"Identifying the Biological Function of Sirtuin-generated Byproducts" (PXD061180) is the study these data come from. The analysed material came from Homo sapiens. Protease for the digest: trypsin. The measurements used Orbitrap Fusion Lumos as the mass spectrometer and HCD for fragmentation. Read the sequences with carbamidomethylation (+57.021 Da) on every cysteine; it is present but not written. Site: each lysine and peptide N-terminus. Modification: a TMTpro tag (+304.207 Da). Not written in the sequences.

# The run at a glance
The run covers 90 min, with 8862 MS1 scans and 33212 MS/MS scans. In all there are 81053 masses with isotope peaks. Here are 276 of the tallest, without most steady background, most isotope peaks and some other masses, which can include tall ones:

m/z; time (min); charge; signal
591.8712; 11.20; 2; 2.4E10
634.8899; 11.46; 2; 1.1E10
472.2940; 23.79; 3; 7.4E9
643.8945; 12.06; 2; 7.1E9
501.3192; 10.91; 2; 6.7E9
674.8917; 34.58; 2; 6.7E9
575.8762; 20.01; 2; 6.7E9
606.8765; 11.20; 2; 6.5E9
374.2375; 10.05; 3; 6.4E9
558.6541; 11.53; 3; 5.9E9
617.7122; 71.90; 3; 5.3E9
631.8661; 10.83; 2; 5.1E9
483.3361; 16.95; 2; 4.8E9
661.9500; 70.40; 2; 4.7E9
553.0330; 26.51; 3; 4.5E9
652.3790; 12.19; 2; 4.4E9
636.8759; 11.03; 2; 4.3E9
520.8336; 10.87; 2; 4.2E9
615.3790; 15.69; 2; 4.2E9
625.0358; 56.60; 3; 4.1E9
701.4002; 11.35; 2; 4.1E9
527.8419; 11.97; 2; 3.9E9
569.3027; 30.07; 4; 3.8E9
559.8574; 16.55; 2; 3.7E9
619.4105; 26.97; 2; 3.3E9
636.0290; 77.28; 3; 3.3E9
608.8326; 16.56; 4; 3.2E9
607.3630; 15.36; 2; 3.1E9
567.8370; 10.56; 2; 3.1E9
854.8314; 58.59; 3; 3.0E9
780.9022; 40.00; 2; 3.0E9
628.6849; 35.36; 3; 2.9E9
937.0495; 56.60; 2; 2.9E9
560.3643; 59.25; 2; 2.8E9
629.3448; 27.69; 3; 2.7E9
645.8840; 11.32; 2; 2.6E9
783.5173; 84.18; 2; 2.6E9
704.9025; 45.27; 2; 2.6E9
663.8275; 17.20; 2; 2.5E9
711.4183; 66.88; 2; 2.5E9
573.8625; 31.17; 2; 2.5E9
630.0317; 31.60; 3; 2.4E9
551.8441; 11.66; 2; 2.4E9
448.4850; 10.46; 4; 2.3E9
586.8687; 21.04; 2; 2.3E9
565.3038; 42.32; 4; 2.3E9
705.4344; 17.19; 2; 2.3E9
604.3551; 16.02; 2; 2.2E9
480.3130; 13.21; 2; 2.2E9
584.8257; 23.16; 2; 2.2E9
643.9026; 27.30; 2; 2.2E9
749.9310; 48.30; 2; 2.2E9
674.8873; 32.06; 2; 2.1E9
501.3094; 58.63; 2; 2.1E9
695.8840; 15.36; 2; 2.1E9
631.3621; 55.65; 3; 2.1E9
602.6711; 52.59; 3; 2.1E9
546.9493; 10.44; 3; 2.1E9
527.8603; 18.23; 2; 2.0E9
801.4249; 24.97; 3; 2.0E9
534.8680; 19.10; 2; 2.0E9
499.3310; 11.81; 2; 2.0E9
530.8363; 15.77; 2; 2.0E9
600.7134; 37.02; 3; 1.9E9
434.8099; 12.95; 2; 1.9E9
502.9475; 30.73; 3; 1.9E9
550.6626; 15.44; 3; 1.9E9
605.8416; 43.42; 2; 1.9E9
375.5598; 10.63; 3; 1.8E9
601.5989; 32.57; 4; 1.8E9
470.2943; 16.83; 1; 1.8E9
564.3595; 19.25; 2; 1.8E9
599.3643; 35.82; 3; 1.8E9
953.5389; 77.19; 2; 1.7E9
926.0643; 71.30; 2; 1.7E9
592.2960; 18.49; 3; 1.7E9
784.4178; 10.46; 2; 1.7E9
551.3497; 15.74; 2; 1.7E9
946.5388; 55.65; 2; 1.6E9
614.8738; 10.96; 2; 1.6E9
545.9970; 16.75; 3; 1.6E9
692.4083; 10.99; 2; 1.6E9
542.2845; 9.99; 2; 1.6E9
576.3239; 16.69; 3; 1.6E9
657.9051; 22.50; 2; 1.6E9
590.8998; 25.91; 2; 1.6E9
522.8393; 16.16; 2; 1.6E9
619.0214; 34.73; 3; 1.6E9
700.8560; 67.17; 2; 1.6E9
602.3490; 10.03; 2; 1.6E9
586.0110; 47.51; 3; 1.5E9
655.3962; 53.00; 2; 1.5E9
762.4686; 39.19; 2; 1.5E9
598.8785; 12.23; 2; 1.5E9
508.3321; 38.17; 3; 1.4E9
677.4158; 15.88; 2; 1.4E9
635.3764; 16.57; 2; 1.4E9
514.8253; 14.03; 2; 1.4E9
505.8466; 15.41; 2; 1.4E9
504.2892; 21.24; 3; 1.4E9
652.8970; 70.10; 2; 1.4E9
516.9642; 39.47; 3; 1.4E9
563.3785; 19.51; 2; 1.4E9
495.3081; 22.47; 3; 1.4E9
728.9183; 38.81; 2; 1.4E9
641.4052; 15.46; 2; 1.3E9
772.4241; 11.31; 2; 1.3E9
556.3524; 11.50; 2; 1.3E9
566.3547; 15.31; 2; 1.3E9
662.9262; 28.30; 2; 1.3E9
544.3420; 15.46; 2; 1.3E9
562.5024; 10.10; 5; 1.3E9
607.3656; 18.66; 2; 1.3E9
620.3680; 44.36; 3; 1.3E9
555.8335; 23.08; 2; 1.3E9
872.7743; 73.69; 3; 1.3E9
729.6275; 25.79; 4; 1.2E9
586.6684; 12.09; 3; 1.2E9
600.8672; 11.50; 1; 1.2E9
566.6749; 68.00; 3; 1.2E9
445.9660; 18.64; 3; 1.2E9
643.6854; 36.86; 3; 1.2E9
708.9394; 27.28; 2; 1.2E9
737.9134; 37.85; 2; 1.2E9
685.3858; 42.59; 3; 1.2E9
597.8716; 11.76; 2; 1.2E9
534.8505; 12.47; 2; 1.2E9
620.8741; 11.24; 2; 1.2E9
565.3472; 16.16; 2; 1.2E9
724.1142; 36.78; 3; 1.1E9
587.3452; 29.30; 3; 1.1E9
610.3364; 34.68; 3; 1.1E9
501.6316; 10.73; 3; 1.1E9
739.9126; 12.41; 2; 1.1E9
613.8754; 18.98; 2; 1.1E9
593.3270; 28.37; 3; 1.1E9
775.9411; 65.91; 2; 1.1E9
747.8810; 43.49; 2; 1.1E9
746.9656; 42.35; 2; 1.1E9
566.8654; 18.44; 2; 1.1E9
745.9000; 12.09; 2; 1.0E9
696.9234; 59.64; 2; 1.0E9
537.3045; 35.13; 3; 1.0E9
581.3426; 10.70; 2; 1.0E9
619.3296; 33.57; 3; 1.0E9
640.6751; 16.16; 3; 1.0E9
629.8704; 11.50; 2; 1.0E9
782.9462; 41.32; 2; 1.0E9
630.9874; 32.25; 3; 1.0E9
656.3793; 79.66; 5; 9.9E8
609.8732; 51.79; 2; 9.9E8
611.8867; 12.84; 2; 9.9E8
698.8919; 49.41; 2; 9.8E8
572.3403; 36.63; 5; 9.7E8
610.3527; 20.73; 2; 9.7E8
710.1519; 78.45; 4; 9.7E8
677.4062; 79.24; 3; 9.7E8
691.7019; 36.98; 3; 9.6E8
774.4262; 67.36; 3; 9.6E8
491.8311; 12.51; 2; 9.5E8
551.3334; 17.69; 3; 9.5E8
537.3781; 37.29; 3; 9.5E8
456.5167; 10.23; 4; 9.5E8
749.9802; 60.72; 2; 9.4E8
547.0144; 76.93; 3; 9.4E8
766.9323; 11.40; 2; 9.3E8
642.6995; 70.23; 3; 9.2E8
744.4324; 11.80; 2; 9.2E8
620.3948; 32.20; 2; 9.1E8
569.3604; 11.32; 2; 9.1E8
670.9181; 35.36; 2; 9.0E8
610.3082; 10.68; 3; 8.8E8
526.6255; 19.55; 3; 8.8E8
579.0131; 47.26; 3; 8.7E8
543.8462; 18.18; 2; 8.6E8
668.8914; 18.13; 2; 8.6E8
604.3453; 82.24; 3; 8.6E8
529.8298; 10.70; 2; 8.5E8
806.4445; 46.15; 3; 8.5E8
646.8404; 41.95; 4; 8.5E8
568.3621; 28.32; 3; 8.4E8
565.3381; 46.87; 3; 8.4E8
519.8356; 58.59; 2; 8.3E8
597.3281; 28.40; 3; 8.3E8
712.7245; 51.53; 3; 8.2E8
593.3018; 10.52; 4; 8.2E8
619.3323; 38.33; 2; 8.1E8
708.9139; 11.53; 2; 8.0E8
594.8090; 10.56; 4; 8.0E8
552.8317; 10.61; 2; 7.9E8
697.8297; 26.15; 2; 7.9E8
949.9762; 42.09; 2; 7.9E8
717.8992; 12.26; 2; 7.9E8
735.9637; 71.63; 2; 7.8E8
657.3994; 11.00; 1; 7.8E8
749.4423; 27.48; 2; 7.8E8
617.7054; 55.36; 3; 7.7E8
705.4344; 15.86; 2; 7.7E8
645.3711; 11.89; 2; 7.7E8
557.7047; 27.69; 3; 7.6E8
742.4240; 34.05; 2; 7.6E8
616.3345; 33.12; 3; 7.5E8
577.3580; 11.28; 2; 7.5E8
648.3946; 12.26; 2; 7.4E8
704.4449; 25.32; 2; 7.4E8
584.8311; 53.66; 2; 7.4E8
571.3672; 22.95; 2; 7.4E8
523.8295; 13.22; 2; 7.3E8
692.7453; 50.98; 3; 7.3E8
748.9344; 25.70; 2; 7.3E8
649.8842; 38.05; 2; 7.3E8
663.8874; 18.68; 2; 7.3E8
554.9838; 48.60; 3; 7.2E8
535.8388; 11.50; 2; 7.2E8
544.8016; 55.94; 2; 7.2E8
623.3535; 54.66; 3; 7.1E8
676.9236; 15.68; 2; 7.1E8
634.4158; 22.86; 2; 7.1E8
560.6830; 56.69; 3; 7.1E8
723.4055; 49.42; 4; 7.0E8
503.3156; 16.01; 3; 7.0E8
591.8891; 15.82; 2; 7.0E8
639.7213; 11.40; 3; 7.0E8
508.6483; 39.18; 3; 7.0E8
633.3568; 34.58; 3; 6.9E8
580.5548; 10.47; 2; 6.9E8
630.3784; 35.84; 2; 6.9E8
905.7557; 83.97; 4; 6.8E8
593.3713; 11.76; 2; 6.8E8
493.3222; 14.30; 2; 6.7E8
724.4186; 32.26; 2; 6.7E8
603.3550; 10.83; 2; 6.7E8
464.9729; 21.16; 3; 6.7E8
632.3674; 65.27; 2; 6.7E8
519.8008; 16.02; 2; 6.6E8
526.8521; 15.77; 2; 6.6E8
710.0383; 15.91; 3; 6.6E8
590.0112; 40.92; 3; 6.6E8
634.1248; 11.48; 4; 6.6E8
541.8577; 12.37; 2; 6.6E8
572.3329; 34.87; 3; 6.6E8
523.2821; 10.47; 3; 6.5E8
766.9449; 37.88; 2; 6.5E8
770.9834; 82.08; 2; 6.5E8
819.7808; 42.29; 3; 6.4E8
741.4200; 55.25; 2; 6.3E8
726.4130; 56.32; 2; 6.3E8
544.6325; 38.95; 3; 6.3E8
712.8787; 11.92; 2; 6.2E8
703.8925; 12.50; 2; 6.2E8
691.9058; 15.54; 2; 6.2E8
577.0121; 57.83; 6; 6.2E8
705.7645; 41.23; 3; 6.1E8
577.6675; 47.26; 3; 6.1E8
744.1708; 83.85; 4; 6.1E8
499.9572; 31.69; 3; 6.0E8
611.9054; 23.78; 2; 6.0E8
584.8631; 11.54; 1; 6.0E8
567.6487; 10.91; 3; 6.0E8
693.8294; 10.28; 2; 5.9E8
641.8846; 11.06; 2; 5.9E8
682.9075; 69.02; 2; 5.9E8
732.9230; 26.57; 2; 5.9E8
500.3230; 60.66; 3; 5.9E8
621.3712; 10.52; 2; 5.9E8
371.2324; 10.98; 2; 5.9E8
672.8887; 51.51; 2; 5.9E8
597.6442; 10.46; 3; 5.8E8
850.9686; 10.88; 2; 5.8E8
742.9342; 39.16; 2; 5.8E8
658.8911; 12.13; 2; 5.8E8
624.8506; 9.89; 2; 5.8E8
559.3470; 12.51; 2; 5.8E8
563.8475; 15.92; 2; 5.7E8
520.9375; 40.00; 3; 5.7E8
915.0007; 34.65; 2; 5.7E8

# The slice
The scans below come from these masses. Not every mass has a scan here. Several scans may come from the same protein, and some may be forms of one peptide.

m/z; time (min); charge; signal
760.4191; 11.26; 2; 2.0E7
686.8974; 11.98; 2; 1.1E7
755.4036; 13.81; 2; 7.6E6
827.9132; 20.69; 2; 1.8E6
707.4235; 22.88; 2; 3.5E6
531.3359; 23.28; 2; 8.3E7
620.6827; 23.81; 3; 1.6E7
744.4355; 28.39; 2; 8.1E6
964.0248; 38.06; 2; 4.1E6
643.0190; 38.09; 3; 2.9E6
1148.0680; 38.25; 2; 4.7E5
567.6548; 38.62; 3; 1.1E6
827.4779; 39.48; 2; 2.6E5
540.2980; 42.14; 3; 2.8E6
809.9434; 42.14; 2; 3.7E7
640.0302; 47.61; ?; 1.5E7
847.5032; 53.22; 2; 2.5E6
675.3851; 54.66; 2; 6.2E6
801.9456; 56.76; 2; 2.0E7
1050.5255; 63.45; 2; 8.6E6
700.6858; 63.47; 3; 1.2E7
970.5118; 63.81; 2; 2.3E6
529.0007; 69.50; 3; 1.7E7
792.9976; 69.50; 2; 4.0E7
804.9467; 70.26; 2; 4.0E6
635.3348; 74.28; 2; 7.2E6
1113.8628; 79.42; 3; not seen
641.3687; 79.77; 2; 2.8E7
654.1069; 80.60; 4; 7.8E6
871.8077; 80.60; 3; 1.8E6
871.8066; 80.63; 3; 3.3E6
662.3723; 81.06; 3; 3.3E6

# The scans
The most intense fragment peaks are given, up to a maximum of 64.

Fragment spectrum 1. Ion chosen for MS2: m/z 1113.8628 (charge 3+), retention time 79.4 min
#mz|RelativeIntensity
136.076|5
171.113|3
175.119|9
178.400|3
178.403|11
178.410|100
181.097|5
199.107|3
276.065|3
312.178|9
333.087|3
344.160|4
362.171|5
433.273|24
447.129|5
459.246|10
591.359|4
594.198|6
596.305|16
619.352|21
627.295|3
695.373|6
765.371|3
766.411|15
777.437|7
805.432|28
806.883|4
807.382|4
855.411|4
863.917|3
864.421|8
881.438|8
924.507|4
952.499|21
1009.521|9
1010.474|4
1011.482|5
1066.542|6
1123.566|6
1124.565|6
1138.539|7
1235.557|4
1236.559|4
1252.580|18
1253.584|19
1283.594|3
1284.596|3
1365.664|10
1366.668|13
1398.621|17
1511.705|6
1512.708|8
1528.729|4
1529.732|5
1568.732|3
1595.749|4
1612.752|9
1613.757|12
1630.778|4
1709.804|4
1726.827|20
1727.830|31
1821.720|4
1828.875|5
Match: QWWFGGGCDLTPTYLNQEDAVHFHR selected as M+1
Certainty: fairly confident
From: Oxygen-dependent coproporphyrinogen-III oxidase, mitochondrial (CPOX, P36551)
Labelled peaks: 136.076 imm. Y, 171.113 internal AV, 175.119 y1, 181.097 internal TP-H2O, 199.107 internal TP, 276.065 internal CD, 312.178 y2, 333.087 internal GCD, 344.160 internal PTY-H2O, 362.171 internal PTY, 433.273 b1, 459.246 y3, 591.359 a2, 596.305 y4, 619.352 b2, 695.373 y5, 766.411 y6, 777.437 a3, 805.432 b3, 806.883 y13-NH3 2+, 807.382 y13-NH3 2+ isotope, 855.411 y14-NH3 2+, 863.917 y14 2+, 864.421 y14 2+ isotope, 881.438 y7, 924.507 a4, 952.499 b4, 1009.521 b5, 1010.474 y8, 1011.482 y8 isotope, 1066.542 b6, 1123.566 b7, 1124.565 b7 isotope, 1138.539 y9, 1235.557 y10-NH3, 1236.559 y10-NH3 isotope, 1252.580 y10, 1253.584 y10 isotope, 1283.594 b8, 1284.596 b8 isotope, 1365.664 y11, 1366.668 y11 isotope, 1398.621 b9, 1511.705 b10, 1512.708 b10 isotope, 1528.729 y12, 1529.732 y12 isotope, 1612.752 b11, 1613.757 b11 isotope, 1709.804 b12, 1726.827 y14, 1727.830 y14 isotope

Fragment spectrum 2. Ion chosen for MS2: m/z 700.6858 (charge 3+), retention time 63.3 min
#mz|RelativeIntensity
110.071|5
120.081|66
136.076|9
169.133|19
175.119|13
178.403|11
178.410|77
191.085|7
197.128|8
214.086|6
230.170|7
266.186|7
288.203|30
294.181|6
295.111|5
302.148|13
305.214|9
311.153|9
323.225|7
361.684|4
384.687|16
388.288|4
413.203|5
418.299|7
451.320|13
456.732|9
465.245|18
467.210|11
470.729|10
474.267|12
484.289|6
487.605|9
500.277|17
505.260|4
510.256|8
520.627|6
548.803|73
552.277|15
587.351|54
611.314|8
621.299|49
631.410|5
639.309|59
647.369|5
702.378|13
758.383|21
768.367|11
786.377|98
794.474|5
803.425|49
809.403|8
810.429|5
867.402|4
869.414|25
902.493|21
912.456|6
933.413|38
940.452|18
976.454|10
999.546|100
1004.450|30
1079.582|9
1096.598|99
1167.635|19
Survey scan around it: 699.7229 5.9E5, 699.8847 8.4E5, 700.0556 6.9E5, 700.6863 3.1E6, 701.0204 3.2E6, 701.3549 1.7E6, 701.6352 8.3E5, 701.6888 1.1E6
Match: CSSFM[Oxidation]APPVTDLGELR
Certainty: confident
From: Oxygen-dependent coproporphyrinogen-III oxidase, mitochondrial (CPOX, P36551)
Labelled peaks: 120.081 imm. F, 169.133 internal PV-CO, 175.119 y1, 197.128 internal PV, 288.203 y2, 294.181 y5 2+, 295.111 internal FM[Oxidation], 305.214 cleaved tag, 413.203 internal PVTD, 465.245 b1, 474.267 y4, 500.277 y9 2+, 510.256 internal PPVTD, 548.803 y10 2+, 552.277 b2, 587.351 y5, 611.314 a3, 621.299 b3-H2O, 639.309 b3, 702.378 y6, 758.383 a4, 768.367 b4-H2O, 786.377 b4, 803.425 y7, 809.403 y15-H2O 2+, 869.414 b5-CH4SO, 902.493 y8, 933.413 b5, 940.452 b6-CH4SO, 976.454 a6, 999.546 y9, 1004.450 b6, 1079.582 y10-NH3, 1096.598 y10, 1167.635 y11

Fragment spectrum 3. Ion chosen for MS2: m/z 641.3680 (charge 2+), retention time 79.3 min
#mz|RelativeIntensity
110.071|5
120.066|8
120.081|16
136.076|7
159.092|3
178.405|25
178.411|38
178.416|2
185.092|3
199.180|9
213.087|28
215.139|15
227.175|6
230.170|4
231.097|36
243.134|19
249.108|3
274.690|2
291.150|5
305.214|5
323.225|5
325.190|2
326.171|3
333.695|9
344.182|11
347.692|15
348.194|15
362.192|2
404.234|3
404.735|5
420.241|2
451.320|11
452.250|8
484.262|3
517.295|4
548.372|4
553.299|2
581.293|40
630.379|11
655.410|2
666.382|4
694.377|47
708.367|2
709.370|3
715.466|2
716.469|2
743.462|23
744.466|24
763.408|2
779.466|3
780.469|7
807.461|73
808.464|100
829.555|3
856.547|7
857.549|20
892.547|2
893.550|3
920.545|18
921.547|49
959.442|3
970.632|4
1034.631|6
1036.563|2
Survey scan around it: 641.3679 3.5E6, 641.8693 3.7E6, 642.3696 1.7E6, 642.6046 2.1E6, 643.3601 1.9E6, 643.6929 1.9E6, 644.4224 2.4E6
Match: M[Oxidation]ELLILET
Certainty: confident
From: Oxygen-dependent coproporphyrinogen-III oxidase, mitochondrial (CPOX, P36551) (or a close relative)
Labelled peaks: 120.066 y1, 231.097 y2-H2O, 249.108 y2, 305.214 cleaved tag, 344.182 y3-H2O, 362.192 y3, 452.250 b1, 517.295 b2-CH4SO, 553.299 a2, 581.293 b2, 630.379 b3-CH4SO, 666.382 a3, 694.377 b3, 743.462 b4-CH4SO, 779.466 a4, 807.461 b4, 856.547 b5-CH4SO, 892.547 a5, 920.545 b5

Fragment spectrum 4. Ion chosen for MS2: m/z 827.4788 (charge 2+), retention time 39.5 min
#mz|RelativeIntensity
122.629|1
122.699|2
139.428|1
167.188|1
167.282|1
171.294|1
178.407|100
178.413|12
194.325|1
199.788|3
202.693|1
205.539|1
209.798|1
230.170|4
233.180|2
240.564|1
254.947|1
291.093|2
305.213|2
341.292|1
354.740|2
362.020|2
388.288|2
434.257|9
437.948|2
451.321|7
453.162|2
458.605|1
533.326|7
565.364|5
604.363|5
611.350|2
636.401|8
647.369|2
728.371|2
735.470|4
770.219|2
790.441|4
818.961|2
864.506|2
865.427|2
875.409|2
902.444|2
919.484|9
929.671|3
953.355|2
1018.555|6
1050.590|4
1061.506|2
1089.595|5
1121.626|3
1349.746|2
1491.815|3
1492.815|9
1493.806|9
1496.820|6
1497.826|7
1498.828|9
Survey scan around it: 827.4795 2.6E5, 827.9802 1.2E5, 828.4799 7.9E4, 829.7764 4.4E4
Match: EVAWEVANK
Certainty: confident
From: Glycogen [starch] synthase, muscle (GYS1, P13807)
Labelled peaks: 305.213 cleaved tag, 434.257 b1, 451.321 y1, 533.326 b2, 565.364 y2, 604.363 b3, 636.401 y3, 735.470 y4, 790.441 b4, 818.961 precursor-NH3 2+, 864.506 y5, 919.484 b5, 1018.555 b6, 1050.590 y6, 1089.595 b7, 1121.626 y7

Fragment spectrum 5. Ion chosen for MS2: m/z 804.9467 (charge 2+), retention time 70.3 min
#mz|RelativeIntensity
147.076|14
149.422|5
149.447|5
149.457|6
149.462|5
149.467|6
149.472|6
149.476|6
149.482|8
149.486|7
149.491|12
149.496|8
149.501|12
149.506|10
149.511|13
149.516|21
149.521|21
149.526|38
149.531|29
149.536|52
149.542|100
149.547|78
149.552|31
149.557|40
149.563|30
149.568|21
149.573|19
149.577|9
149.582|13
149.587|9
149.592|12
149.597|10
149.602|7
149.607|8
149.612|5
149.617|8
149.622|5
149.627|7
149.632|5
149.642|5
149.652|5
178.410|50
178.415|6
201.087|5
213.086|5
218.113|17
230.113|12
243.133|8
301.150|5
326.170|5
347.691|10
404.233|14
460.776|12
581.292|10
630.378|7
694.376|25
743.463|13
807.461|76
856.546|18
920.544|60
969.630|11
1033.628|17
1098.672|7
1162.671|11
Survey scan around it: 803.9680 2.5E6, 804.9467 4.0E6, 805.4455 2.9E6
Relative to scan 3, this peptide measures about 327.16 Da heavier. Recurring here: scan 3's b2, b3, b4 and b5.
Match: M[Oxidation]ELLILETQAQ
Certainty: confident
From: Oxygen-dependent coproporphyrinogen-III oxidase, mitochondrial (CPOX, P36551)
Labelled peaks: 147.076 y1, 201.087 y2-NH3, 218.113 y2, 301.150 internal TQA, 581.292 b2, 630.378 b3-CH4SO, 694.376 b3, 743.463 b4-CH4SO, 807.461 b4, 856.546 b5-CH4SO, 920.544 b5, 969.630 b6-CH4SO, 1033.628 b6, 1098.672 b7-CH4SO, 1162.671 b7

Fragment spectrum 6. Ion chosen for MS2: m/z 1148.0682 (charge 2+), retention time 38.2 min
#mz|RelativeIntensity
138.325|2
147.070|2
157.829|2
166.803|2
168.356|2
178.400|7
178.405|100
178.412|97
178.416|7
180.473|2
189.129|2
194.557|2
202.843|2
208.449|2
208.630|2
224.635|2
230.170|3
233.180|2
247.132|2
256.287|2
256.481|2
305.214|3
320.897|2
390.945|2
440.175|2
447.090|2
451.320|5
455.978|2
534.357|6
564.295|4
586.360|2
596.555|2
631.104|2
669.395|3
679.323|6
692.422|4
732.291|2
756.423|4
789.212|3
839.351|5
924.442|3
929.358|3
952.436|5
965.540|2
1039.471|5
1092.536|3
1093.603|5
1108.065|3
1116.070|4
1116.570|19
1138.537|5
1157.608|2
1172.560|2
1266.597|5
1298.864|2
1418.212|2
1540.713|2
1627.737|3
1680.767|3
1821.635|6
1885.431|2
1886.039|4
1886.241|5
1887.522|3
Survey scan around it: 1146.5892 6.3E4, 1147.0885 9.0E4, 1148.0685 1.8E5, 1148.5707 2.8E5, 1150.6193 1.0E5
Match: GSDDCLSVQCLSAM[Oxidation]K
Certainty: fairly confident
From: Asparagine synthetase [glutamine-hydrolyzing] (ASNS, P08243)
Labelled peaks: 305.214 cleaved tag, 451.320 y1, 534.357 y2-CH4SO, 564.295 b3, 669.395 y3, 679.323 b4, 692.422 y4-CH4SO, 756.423 y4, 839.351 b5, 924.442 a6, 952.436 b6, 965.540 y6-CH4SO, 1039.471 b7, 1093.603 y7-CH4SO, 1116.070 precursor-CH4SO 2+, 1138.537 b8, 1157.608 y7, 1266.597 b9, 1680.767 b13-NH3

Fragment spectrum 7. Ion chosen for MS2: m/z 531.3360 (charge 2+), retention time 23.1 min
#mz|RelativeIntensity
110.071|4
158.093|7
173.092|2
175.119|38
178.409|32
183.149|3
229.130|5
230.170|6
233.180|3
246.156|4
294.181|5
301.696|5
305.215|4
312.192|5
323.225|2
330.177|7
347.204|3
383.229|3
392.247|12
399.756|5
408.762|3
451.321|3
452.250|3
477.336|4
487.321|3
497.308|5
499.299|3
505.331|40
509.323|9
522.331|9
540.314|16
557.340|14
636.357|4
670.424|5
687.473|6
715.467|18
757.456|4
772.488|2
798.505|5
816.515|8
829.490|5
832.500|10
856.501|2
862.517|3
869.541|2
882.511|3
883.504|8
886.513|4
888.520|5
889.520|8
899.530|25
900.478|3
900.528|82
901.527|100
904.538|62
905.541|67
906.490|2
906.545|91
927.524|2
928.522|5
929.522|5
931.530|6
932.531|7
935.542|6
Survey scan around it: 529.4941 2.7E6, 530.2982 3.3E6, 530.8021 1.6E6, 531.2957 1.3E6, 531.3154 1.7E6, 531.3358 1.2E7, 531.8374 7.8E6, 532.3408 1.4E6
Match: SLPLTAR
Certainty: confident
From: Oxygen-dependent coproporphyrinogen-III oxidase, mitochondrial (CPOX, P36551)
Labelled peaks: 158.093 y1-NH3, 175.119 y1, 229.130 y2-NH3, 246.156 y2, 294.181 internal PLT-H2O, 305.215 cleaved tag, 312.192 internal PLT, 330.177 y3-NH3, 347.204 y3, 383.229 internal PLTA, 392.247 b1, 477.336 a2, 487.321 b2-H2O, 505.331 b2, 522.331 precursor-H2O 2+, 540.314 y5-NH3, 557.340 y5, 670.424 y6, 687.473 a4, 715.467 b4, 798.505 b5-H2O, 816.515 b5, 869.541 b6-H2O

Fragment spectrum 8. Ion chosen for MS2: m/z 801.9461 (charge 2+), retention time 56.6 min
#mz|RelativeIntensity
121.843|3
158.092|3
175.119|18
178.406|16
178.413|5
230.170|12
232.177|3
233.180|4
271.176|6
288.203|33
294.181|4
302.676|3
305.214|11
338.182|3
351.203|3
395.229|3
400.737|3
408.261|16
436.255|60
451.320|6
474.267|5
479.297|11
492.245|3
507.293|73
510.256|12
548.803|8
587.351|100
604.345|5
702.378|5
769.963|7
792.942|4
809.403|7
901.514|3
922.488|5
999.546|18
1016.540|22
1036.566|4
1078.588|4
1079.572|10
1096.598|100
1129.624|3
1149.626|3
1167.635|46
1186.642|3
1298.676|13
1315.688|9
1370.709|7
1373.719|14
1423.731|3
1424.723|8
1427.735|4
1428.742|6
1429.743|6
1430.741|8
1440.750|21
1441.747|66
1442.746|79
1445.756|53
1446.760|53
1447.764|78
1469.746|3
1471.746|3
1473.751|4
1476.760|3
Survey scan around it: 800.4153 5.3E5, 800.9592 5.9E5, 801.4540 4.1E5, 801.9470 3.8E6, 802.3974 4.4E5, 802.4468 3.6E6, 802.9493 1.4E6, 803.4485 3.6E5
Relative to scan 2, the neutral mass is about 497.16 Da lighter. Shared peaks include that scan's y2, y4, y5, y6, y9, y10, y10 2+ and y11. Moved by the same mass: scan 2's b5 to 436.255 (b1 here), b6 to 507.293 (b2 here).
Match: MAPPVTDLGELR
Certainty: confident
From: Oxygen-dependent coproporphyrinogen-III oxidase, mitochondrial (CPOX, P36551)
Labelled peaks: 158.092 y1-NH3, 175.119 y1, 271.176 y2-NH3, 288.203 y2, 294.181 internal PPV, 305.214 cleaved tag, 395.229 internal PPVT, 408.261 a1, 436.255 b1, 474.267 y4, 479.297 a2, 507.293 b2, 510.256 internal PPVTD, 548.803 y10 2+, 587.351 y5, 604.345 b3, 702.378 y6, 792.942 precursor-H2O 2+, 901.514 b6, 999.546 y9, 1016.540 b7, 1078.588 y10-H2O, 1079.572 y10-NH3, 1096.598 y10, 1129.624 b8, 1149.626 y11-H2O, 1167.635 y11, 1186.642 b9, 1315.688 b10

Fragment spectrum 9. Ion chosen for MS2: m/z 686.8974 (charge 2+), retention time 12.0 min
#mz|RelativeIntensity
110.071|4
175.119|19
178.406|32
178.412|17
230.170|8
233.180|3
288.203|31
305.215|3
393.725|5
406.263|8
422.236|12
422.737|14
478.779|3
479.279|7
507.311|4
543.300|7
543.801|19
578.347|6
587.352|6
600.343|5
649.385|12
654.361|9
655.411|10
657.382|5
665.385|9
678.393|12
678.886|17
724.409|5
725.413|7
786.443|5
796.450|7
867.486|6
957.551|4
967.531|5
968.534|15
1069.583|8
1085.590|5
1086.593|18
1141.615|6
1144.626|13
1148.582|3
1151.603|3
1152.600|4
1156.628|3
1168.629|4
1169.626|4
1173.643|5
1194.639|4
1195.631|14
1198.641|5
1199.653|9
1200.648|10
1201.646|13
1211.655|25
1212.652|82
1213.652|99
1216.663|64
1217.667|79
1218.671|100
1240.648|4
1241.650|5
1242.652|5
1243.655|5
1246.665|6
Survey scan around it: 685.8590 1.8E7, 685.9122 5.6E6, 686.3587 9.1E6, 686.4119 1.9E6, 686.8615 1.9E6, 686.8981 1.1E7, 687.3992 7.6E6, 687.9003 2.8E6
Match: TTAAHGLELR
Certainty: confident
From: Asparagine synthetase [glutamine-hydrolyzing] (ASNS, P08243)
Labelled peaks: 110.071 imm. H, 175.119 y1, 288.203 y2, 305.215 cleaved tag, 393.725 b5 2+, 406.263 b1, 422.236 b6 2+, 478.779 b7 2+, 507.311 b2, 543.300 b8 2+, 578.347 b3, 587.352 y5, 649.385 b4, 724.409 y6, 786.443 b5, 967.531 y9, 1085.590 b8

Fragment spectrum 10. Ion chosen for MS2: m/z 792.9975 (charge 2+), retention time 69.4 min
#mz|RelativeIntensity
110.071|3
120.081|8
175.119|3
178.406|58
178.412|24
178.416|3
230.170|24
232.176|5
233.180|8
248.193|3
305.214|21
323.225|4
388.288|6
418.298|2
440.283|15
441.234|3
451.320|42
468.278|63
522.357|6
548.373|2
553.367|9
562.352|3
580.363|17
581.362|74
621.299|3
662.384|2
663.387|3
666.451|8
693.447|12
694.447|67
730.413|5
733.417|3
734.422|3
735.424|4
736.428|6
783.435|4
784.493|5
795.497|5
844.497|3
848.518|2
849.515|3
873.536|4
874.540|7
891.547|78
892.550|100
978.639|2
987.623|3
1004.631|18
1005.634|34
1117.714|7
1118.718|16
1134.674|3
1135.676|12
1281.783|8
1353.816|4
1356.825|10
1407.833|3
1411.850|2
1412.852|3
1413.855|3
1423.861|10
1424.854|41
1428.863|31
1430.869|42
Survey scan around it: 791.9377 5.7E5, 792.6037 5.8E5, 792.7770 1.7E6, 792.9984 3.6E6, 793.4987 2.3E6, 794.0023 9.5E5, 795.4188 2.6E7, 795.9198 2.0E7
Match: YILPTLEK
Certainty: confident
From: Caspase activity and apoptosis inhibitor 1 (CAAP1, Q9H8G2)
Labelled peaks: 305.214 cleaved tag, 440.283 a1, 441.234 internal PTLE, 451.320 y1, 468.278 b1, 553.367 a2, 562.352 y2-H2O, 580.363 y2, 581.362 b2, 666.451 a3, 693.447 y3, 694.447 b3, 873.536 y5-H2O, 874.540 b5-H2O, 891.547 y5, 892.550 b5, 987.623 b6-H2O, 1004.631 y6, 1005.634 b6, 1117.714 y7, 1134.674 b7

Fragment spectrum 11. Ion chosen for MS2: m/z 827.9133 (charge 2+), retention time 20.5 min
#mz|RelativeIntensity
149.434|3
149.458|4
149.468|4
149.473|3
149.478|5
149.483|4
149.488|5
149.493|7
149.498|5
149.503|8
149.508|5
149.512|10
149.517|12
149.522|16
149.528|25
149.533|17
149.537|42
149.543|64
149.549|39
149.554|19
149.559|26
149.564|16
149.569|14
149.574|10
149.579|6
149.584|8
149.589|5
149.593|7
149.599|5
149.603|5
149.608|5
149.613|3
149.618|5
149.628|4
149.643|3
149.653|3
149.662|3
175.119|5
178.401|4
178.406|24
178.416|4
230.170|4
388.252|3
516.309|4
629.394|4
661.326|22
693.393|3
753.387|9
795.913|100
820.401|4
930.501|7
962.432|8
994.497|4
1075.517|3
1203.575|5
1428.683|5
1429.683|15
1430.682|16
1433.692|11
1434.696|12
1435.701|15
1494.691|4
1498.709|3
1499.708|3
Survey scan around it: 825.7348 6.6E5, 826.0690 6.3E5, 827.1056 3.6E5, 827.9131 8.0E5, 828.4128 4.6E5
Match: M[Oxidation]QIWDTAGQER
Certainty: leaning
From: Ras-related protein Rab-7a (RAB7A, P51149) (or a close relative), if the peptide is right
Labelled peaks: 175.119 y1, 516.309 b2-CH4SO, 629.394 b3-CH4SO, 661.326 y6, 693.393 b3, 795.913 precursor-CH4SO 2+, 930.501 b5-CH4SO, 962.432 y8, 994.497 b5, 1075.517 y9, 1203.575 y10

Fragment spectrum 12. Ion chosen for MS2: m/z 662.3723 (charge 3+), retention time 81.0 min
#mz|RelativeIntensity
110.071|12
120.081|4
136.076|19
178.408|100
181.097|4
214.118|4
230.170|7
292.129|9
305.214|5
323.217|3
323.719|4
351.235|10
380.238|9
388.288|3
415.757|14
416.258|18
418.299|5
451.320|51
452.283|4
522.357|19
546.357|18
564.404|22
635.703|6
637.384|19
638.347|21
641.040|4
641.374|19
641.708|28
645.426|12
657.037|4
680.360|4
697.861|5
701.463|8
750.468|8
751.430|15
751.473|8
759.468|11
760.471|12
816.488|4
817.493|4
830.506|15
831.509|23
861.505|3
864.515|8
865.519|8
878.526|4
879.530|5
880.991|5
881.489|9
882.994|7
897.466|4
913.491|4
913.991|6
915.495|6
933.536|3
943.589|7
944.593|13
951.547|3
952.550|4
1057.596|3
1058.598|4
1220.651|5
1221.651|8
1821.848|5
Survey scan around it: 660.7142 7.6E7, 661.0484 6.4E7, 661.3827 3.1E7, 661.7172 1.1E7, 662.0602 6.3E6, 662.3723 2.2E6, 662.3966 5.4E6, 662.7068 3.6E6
Match: FADILSM[Oxidation]ADHLK
Certainty: confident
From: F-box only protein 30 (FBXO30, Q8TB52)
Labelled peaks: 110.071 imm. H, 120.081 imm. F, 305.214 cleaved tag, 351.235 y3 2+, 451.320 y1, 452.283 b1, 564.404 y2, 638.347 b3, 641.040 precursor-CH4SO 3+, 701.463 y3, 751.430 b4, 816.488 y4, 864.515 b5, 865.519 b5 isotope, 933.536 b6-H2O, 951.547 b6, 1057.596 y7-CH4SO, 1058.598 y7-CH4SO isotope, 1220.651 b9-CH4SO

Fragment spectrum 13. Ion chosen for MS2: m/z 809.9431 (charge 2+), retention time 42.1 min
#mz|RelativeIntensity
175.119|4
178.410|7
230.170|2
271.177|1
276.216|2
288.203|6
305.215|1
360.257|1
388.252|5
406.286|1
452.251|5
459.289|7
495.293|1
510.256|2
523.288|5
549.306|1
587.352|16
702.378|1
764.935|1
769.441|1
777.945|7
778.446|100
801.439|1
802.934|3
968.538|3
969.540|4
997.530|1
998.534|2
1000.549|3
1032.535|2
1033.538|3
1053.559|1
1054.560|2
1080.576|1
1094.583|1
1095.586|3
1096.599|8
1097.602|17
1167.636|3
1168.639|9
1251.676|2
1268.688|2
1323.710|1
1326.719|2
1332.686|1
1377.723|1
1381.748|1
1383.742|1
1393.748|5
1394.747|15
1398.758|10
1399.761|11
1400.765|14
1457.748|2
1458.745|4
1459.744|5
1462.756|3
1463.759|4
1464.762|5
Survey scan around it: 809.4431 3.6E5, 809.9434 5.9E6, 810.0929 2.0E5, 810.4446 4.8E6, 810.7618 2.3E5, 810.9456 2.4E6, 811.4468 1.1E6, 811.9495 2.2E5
Compared with scan 8, the neutral mass is about 15.99 Da heavier. Shared peaks include scan 8's y1, y2, y5, y6, y10 and y11. Shifted by that mass: scan 8's b1 to 452.251, b2 to 523.288, b7 to 1032.535.
Match: M[Oxidation]APPVTDLGELR
Certainty: confident
From: Oxygen-dependent coproporphyrinogen-III oxidase, mitochondrial (CPOX, P36551)
Labelled peaks: 175.119 y1, 271.177 y2-NH3, 288.203 y2, 305.215 cleaved tag, 452.251 b1, 459.289 b2-CH4SO, 495.293 a2, 523.288 b2, 587.352 y5, 702.378 y6, 777.945 precursor-CH4SO 2+, 968.538 b7-CH4SO, 1032.535 b7, 1096.599 y10, 1167.636 y11

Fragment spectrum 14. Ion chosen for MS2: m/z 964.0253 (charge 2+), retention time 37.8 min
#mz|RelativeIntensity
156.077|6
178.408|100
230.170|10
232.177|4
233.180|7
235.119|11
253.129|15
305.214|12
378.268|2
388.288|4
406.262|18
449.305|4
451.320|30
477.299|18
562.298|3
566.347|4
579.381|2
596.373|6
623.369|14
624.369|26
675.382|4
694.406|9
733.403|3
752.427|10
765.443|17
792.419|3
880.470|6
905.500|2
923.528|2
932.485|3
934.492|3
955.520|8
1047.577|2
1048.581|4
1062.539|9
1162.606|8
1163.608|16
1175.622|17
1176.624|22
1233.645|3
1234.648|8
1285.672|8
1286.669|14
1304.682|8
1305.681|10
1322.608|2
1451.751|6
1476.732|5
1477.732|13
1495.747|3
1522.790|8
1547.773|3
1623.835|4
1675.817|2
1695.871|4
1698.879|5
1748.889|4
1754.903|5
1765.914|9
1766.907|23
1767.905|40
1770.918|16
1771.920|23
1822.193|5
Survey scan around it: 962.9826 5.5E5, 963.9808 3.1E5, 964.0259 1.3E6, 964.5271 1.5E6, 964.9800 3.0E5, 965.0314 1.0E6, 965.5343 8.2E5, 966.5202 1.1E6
Match: TAFQE[Dehydrated]ALDAAGDK
Certainty: fairly confident
From: Thioredoxin (TXN, P10599)
Labelled peaks: 305.214 cleaved tag, 378.268 a1, 406.262 b1, 449.305 a2, 451.320 y1, 477.299 b2, 566.347 y2, 596.373 a3, 623.369 y3, 624.369 b3, 694.406 y4, 752.427 b4, 765.443 y5, 880.470 y6, 934.492 b6, 955.520 precursor-NH3 2+, 1047.577 b7, 1162.606 b8, 1175.622 y9, 1176.624 y9 isotope, 1233.645 b9, 1285.672 y10-H2O, 1286.669 b10-H2O, 1304.682 b10, 1305.681 b10 isotope, 1476.732 b12

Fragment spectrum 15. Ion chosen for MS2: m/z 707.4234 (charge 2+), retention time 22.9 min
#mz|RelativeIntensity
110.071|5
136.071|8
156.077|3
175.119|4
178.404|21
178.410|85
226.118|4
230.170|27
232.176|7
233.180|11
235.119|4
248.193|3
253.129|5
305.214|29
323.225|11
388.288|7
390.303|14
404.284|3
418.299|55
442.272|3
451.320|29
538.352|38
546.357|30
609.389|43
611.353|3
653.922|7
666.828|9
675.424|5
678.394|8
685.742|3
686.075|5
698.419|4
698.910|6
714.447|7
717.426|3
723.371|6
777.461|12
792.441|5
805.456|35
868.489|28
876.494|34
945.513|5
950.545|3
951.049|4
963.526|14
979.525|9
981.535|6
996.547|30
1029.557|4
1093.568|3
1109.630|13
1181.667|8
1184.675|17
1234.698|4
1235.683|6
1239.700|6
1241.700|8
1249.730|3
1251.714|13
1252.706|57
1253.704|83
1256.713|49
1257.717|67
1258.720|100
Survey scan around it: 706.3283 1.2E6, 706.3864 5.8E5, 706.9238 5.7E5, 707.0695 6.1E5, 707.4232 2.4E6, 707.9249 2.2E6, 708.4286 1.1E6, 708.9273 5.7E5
Match: LQCVASK
Certainty: fairly confident
From: A-kinase anchor protein 9 (AKAP9, Q99996)
Labelled peaks: 305.214 cleaved tag, 390.303 a1, 418.299 b1, 451.320 y1, 538.352 y2, 546.357 b2, 609.389 y3, 678.394 a3, 698.419 precursor-H2O 2+, 698.910 precursor-NH3 2+, 777.461 a4, 805.456 b4, 868.489 y5, 876.494 b5, 945.513 b6-H2O, 963.526 b6, 979.525 y6-NH3, 996.547 y6

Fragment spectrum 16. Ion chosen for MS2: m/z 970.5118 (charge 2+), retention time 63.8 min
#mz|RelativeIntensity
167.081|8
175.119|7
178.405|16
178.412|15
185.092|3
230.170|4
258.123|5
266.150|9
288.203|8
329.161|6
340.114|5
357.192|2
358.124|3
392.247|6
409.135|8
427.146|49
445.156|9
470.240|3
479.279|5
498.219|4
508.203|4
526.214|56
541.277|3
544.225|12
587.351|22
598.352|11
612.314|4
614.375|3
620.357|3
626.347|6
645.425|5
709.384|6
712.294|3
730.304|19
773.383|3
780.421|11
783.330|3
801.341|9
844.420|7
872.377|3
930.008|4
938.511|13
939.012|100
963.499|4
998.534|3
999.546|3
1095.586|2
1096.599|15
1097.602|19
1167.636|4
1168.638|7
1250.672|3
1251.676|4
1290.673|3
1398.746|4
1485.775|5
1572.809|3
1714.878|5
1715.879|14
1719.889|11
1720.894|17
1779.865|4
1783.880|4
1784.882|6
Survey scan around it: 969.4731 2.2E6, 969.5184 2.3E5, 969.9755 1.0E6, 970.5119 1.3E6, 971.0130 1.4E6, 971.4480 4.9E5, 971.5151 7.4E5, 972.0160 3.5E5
Relative to scan 2, the neutral mass is about 160.03 Da lighter. Shared peaks include scan 2's y1, y2, y5, y9, y10 and y11. Shifted by that mass: scan 2's b2 to 392.247 (b1 here), b3 to 479.279 (b2 here), b4 to 626.347 (b3 here), b5 to 773.383 (b4 here), b6 to 844.420 (b5 here).
Match: SSFM[Oxidation]APPVTDLGELR
Certainty: confident
From: Oxygen-dependent coproporphyrinogen-III oxidase, mitochondrial (CPOX, P36551)
Labelled peaks: 175.119 y1, 288.203 y2, 392.247 b1, 479.279 b2, 587.351 y5, 598.352 a3, 626.347 b3, 709.384 b4-CH4SO, 773.383 b4, 780.421 b5-CH4SO, 844.420 b5, 938.511 precursor-CH4SO 2+, 999.546 y9, 1096.599 y10, 1097.602 y10 isotope, 1167.636 y11, 1250.672 y12-CH4SO, 1251.676 y12-CH4SO isotope

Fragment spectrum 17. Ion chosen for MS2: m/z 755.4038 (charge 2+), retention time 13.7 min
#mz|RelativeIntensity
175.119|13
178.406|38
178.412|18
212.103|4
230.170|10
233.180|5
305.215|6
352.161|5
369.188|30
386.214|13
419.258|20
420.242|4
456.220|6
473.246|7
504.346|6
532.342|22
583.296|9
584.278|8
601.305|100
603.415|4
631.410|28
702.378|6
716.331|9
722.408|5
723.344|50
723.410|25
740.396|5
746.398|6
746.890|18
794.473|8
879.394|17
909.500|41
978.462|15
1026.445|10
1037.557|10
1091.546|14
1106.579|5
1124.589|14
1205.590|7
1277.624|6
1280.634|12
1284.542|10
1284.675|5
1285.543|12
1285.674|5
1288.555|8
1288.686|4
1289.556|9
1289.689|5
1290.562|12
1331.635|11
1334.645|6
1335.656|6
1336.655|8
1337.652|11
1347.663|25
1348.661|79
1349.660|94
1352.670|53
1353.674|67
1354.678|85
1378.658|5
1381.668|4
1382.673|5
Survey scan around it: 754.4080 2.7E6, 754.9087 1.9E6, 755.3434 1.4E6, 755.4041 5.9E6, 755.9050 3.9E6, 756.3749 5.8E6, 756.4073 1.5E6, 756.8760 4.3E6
Match: NLVYDQSPNR
Certainty: confident
From: Nuclear distribution protein nudE homolog 1 (NDE1, Q9NXR1)
Labelled peaks: 175.119 y1, 305.215 cleaved tag, 369.188 y3-NH3, 386.214 y3, 419.258 b1, 456.220 y4-NH3, 473.246 y4, 504.346 a2, 532.342 b2, 583.296 y5-H2O, 584.278 y5-NH3, 601.305 y5, 603.415 a3, 631.410 b3, 716.331 y6, 746.398 precursor-H2O 2+, 746.890 precursor-NH3 2+, 794.473 b4, 879.394 y7, 909.500 b5, 978.462 y8, 1037.557 b6, 1091.546 y9, 1106.579 b7-H2O, 1124.589 b7

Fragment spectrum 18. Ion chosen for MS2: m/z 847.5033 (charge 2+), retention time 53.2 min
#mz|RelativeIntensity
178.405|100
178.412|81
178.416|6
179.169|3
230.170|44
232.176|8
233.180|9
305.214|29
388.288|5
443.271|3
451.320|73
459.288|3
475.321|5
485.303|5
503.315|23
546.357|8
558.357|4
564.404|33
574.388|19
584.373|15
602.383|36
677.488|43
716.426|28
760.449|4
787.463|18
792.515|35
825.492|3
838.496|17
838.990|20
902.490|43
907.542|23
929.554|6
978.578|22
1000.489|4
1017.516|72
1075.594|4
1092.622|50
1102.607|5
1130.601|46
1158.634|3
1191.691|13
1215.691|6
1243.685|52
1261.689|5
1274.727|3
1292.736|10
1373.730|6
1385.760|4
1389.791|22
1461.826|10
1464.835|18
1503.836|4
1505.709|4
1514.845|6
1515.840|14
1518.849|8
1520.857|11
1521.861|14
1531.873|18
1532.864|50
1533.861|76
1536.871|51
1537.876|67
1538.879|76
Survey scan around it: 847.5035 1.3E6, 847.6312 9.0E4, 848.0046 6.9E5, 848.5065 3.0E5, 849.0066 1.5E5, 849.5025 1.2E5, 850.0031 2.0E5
Match: PTVNADDLLK
Certainty: confident
From: Vacuolar protein sorting-associated protein 4A (VPS4A, Q9UN37)
Labelled peaks: 305.214 cleaved tag, 451.320 y1, 475.321 a2, 485.303 b2-H2O, 503.315 b2, 564.404 y2, 574.388 a3, 584.373 b3-H2O, 602.383 b3, 677.488 y3, 716.426 b4, 787.463 b5, 792.515 y4, 838.496 precursor-H2O 2+, 838.990 precursor-NH3 2+, 902.490 b6, 907.542 y5, 978.578 y6, 1000.489 b7-NH3, 1017.516 b7, 1075.594 y7-NH3, 1092.622 y7, 1102.607 a8, 1130.601 b8, 1191.691 y8, 1215.691 a9, 1243.685 b9, 1274.727 y9-H2O, 1292.736 y9

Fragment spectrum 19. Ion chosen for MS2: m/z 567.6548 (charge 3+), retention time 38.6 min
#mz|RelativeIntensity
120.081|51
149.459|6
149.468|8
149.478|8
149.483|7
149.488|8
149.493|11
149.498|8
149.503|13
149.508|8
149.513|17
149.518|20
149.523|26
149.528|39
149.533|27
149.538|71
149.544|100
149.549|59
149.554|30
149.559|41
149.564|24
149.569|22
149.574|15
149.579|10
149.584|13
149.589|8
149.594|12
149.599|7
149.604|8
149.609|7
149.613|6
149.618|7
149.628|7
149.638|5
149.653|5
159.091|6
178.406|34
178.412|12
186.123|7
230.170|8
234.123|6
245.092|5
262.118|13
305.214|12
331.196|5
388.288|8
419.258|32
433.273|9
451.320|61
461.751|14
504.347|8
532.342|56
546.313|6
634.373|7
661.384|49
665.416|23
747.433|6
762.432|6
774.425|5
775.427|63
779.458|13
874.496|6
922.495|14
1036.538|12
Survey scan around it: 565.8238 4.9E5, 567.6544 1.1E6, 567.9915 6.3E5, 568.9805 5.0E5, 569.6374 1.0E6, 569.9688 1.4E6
Match: NLENFNVDK
Certainty: confident
From: Glycogen [starch] synthase, muscle (GYS1, P13807)
Labelled peaks: 120.081 imm. F, 305.214 cleaved tag, 419.258 b1, 451.320 y1, 504.347 a2, 532.342 b2, 661.384 b3, 665.416 y3, 747.433 a4, 762.432 y4-NH3, 775.427 b4, 779.458 y4, 922.495 b5, 1036.538 b6

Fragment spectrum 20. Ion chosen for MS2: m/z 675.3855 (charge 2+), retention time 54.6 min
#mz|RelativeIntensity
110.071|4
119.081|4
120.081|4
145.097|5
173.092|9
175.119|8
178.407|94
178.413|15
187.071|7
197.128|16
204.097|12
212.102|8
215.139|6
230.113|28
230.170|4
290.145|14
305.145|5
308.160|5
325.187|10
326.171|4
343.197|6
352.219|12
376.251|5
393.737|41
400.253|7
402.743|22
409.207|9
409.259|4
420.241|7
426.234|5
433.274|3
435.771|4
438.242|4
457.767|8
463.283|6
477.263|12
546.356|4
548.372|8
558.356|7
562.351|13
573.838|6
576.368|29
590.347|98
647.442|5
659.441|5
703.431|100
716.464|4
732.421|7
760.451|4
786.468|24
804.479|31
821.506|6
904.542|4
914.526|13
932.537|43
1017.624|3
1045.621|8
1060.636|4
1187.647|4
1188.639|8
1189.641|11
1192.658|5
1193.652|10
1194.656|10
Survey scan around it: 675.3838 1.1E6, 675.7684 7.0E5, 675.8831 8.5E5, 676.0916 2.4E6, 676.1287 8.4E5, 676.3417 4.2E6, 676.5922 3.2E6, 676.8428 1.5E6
Match: DGIITQLTAN
Certainty: confident
From: A-kinase anchor protein 9 (AKAP9, Q99996)
Labelled peaks: 145.097 internal TA-CO, 173.092 internal TA, 187.071 y2-NH3, 197.128 internal IT-H2O, 204.097 y2, 212.102 internal TQ-H2O, 215.139 internal IT, 230.113 internal TQ, 305.145 y3, 325.187 internal ITQ-H2O, 343.197 internal ITQ, 420.241 b1, 477.263 b2, 562.351 a3, 590.347 b3, 703.431 b4, 786.468 b5-H2O, 804.479 b5, 904.542 a6, 914.526 b6-H2O, 932.537 b6, 1017.624 a7, 1045.621 b7

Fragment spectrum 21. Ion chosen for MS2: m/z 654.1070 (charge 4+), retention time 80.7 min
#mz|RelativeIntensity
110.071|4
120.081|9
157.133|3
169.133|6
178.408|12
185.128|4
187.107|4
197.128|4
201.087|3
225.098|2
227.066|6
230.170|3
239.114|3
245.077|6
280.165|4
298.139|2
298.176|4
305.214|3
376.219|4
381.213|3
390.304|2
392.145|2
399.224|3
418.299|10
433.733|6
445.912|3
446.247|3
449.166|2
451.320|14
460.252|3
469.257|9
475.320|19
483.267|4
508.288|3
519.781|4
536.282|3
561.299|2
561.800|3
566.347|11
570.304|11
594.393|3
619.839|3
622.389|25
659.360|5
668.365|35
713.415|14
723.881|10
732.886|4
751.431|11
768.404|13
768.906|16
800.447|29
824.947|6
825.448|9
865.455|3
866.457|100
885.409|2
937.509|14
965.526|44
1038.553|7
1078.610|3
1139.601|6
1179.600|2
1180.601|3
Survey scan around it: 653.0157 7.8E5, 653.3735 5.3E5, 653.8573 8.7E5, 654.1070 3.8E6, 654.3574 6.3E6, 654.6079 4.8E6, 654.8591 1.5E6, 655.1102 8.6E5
Match: LGFEDVIAEPVTTHSFDK
Certainty: confident
From: Caveolin-2 (CAV2, P51636)
Labelled peaks: 110.071 imm. H, 120.081 imm. F, 157.133 internal IA-CO, 169.133 internal PV-CO, 185.128 internal IA, 197.128 internal PV, 201.087 internal AE, 225.098 internal HS, 227.066 internal ED-H2O, 239.114 internal TH, 245.077 internal ED, 280.165 internal PVT-H2O, 298.139 internal AEP, 298.176 internal PVT, 305.214 cleaved tag, 390.304 a1, 392.145 internal FED, 399.224 internal DVIA, 418.299 b1, 445.912 y9 3+, 446.247 y9 3+ isotope, 449.166 internal GFED, 451.320 y1, 460.252 y5-H2O 2+, 469.257 y5 2+, 475.320 b2, 519.781 y6 2+, 536.282 internal PVTTH, 561.299 y7-H2O 2+, 566.347 y2, 570.304 y7 2+, 594.393 a3, 619.839 y8 2+, 622.389 b3, 659.360 y9-H2O 2+, 668.365 y9 2+, 713.415 y3, 723.881 y10-H2O 2+, 732.886 y10 2+, 751.431 b4, 768.404 y11 2+, 768.906 y11 2+ isotope, 800.447 y4, 824.947 y12 2+, 825.448 y12 2+ isotope, 866.457 b5, 937.509 y5, 965.526 b6, 1038.553 y6, 1078.610 b7, 1139.601 y7

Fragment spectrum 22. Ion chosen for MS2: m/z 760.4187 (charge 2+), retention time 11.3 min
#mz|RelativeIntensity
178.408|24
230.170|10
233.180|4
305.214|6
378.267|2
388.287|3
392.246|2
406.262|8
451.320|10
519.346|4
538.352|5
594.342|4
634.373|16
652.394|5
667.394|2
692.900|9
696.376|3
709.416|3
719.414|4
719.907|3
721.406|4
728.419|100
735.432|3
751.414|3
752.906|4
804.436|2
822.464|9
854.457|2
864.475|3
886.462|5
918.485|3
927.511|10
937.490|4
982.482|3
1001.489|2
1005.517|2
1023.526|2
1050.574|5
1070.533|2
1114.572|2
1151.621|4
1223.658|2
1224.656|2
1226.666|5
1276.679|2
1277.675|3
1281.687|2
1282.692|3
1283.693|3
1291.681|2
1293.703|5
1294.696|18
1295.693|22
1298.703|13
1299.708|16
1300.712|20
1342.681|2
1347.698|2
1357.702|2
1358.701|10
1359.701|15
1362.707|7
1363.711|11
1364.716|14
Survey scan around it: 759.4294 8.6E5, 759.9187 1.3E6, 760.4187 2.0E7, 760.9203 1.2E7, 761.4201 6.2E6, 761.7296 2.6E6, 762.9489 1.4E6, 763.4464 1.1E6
Match: TLDSM[Oxidation]NSK
Certainty: fairly confident
From: Glycogen [starch] synthase, muscle (GYS1, P13807)
Labelled peaks: 305.214 cleaved tag, 378.267 a1, 406.262 b1, 451.320 y1, 519.346 b2, 538.352 y2, 634.373 b3, 652.394 y3, 721.406 b4, 728.419 precursor-CH4SO 2+, 735.432 y4-CH4SO, 751.414 precursor-H2O 2+, 822.464 y5-CH4SO, 886.462 y5, 918.485 b6-CH4SO, 937.490 y6-CH4SO, 982.482 b6, 1001.489 y6, 1005.517 b7-CH4SO, 1050.574 y7-CH4SO, 1114.572 y7

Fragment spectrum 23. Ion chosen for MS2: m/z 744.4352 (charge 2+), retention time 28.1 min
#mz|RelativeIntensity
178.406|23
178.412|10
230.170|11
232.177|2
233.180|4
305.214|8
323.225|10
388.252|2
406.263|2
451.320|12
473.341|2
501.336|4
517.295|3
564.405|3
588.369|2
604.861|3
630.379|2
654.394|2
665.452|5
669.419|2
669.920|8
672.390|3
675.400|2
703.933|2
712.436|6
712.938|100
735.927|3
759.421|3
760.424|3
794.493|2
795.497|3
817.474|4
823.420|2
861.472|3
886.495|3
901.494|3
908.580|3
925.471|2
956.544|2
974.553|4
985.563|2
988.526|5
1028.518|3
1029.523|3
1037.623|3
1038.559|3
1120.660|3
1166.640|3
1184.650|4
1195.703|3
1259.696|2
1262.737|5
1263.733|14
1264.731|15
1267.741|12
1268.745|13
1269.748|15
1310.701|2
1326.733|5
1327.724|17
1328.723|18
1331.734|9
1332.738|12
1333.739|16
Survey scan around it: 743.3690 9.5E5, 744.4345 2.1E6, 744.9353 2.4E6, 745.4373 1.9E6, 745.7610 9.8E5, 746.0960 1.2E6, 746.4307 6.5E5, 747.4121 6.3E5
Match: M[Oxidation]ELETIK
Certainty: fairly confident
From: Nuclear distribution protein nudE homolog 1 (NDE1, Q9NXR1)
Labelled peaks: 305.214 cleaved tag, 451.320 y1, 517.295 b2-CH4SO, 564.405 y2, 630.379 b3-CH4SO, 665.452 y3, 712.436 precursor-CH4SO 2+, 735.927 precursor-NH3 2+, 759.421 b4-CH4SO, 794.493 y4, 823.420 b4

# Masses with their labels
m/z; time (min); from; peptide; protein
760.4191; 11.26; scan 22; TLDSM[Oxidation]NSK; GYS1
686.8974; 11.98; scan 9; TTAAHGLELR; ASNS
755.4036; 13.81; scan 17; NLVYDQSPNR; NDE1
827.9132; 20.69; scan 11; M[Oxidation]QIWDTAGQER (uncertain); RAB7A (or a close relative), if the peptide is right
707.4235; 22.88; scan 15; LQCVASK; AKAP9
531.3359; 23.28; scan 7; SLPLTAR; CPOX
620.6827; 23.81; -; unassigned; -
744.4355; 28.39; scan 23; M[Oxidation]ELETIK; NDE1
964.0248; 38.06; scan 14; TAFQE[Dehydrated]ALDAAGDK; TXN
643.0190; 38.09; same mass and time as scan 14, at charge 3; TAFQE[Dehydrated]ALDAAGDK; TXN
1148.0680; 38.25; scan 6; GSDDCLSVQCLSAM[Oxidation]K; ASNS
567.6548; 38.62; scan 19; NLENFNVDK; GYS1
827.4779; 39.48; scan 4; EVAWEVANK; GYS1
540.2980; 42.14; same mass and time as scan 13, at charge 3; M[Oxidation]APPVTDLGELR; CPOX
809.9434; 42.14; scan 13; M[Oxidation]APPVTDLGELR; CPOX
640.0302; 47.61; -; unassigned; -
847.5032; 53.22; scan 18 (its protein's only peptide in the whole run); PTVNADDLLK; VPS4A (rests on one peptide)
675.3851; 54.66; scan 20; DGIITQLTAN; AKAP9
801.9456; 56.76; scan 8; MAPPVTDLGELR; CPOX
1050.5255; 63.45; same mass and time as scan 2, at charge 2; CSSFM[Oxidation]APPVTDLGELR; CPOX
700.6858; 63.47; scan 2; CSSFM[Oxidation]APPVTDLGELR; CPOX
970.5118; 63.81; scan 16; SSFM[Oxidation]APPVTDLGELR; CPOX
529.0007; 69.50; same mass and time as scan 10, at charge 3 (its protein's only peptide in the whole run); YILPTLEK; CAAP1 (rests on one peptide)
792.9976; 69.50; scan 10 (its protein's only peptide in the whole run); YILPTLEK; CAAP1 (rests on one peptide)
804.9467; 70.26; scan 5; M[Oxidation]ELLILETQAQ; CPOX
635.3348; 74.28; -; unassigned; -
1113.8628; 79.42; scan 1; QWWFGGGCDLTPTYLNQEDAVHFHR selected as M+1; CPOX
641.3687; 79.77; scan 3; M[Oxidation]ELLILET; CPOX (or a close relative)
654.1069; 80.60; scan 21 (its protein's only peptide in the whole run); LGFEDVIAEPVTTHSFDK; CAV2 (rests on one peptide)
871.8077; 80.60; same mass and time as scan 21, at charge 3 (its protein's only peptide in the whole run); LGFEDVIAEPVTTHSFDK; CAV2 (rests on one peptide)
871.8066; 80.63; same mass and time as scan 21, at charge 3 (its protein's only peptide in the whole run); LGFEDVIAEPVTTHSFDK; CAV2 (rests on one peptide)
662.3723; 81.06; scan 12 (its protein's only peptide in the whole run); FADILSM[Oxidation]ADHLK; FBXO30 (rests on one peptide)

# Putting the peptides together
- Scans 1, 2, 3, 5, 7, 8, 13 and 16: 7 peptides of Oxygen-dependent coproporphyrinogen-III oxidase, mitochondrial (CPOX, P36551). These scans cover residues 127-142, 152-162, 274-298 and 420-426 of its 454 residues. 1 of the peptides could also come from a close relative.
- Scans 4, 19 and 22: 3 peptides of Glycogen [starch] synthase, muscle (GYS1, P13807). These scans cover residues 31-39, 90-97 and 223-231 of its 737 residues.
- Scans 6 and 9: 2 peptides of Asparagine synthetase [glutamine-hydrolyzing] (ASNS, P08243). These scans cover residues 9-23 and 408-417 of its 561 residues.
- Scans 15 and 20: 2 peptides of A-kinase anchor protein 9 (AKAP9, Q99996). These scans cover residues 204-213 and 3519-3525 of its 3907 residues.
- Scans 17 and 23: 2 peptides of Nuclear distribution protein nudE homolog 1 (NDE1, Q9NXR1). These scans cover residues 73-79 and 276-285 of its 335 residues.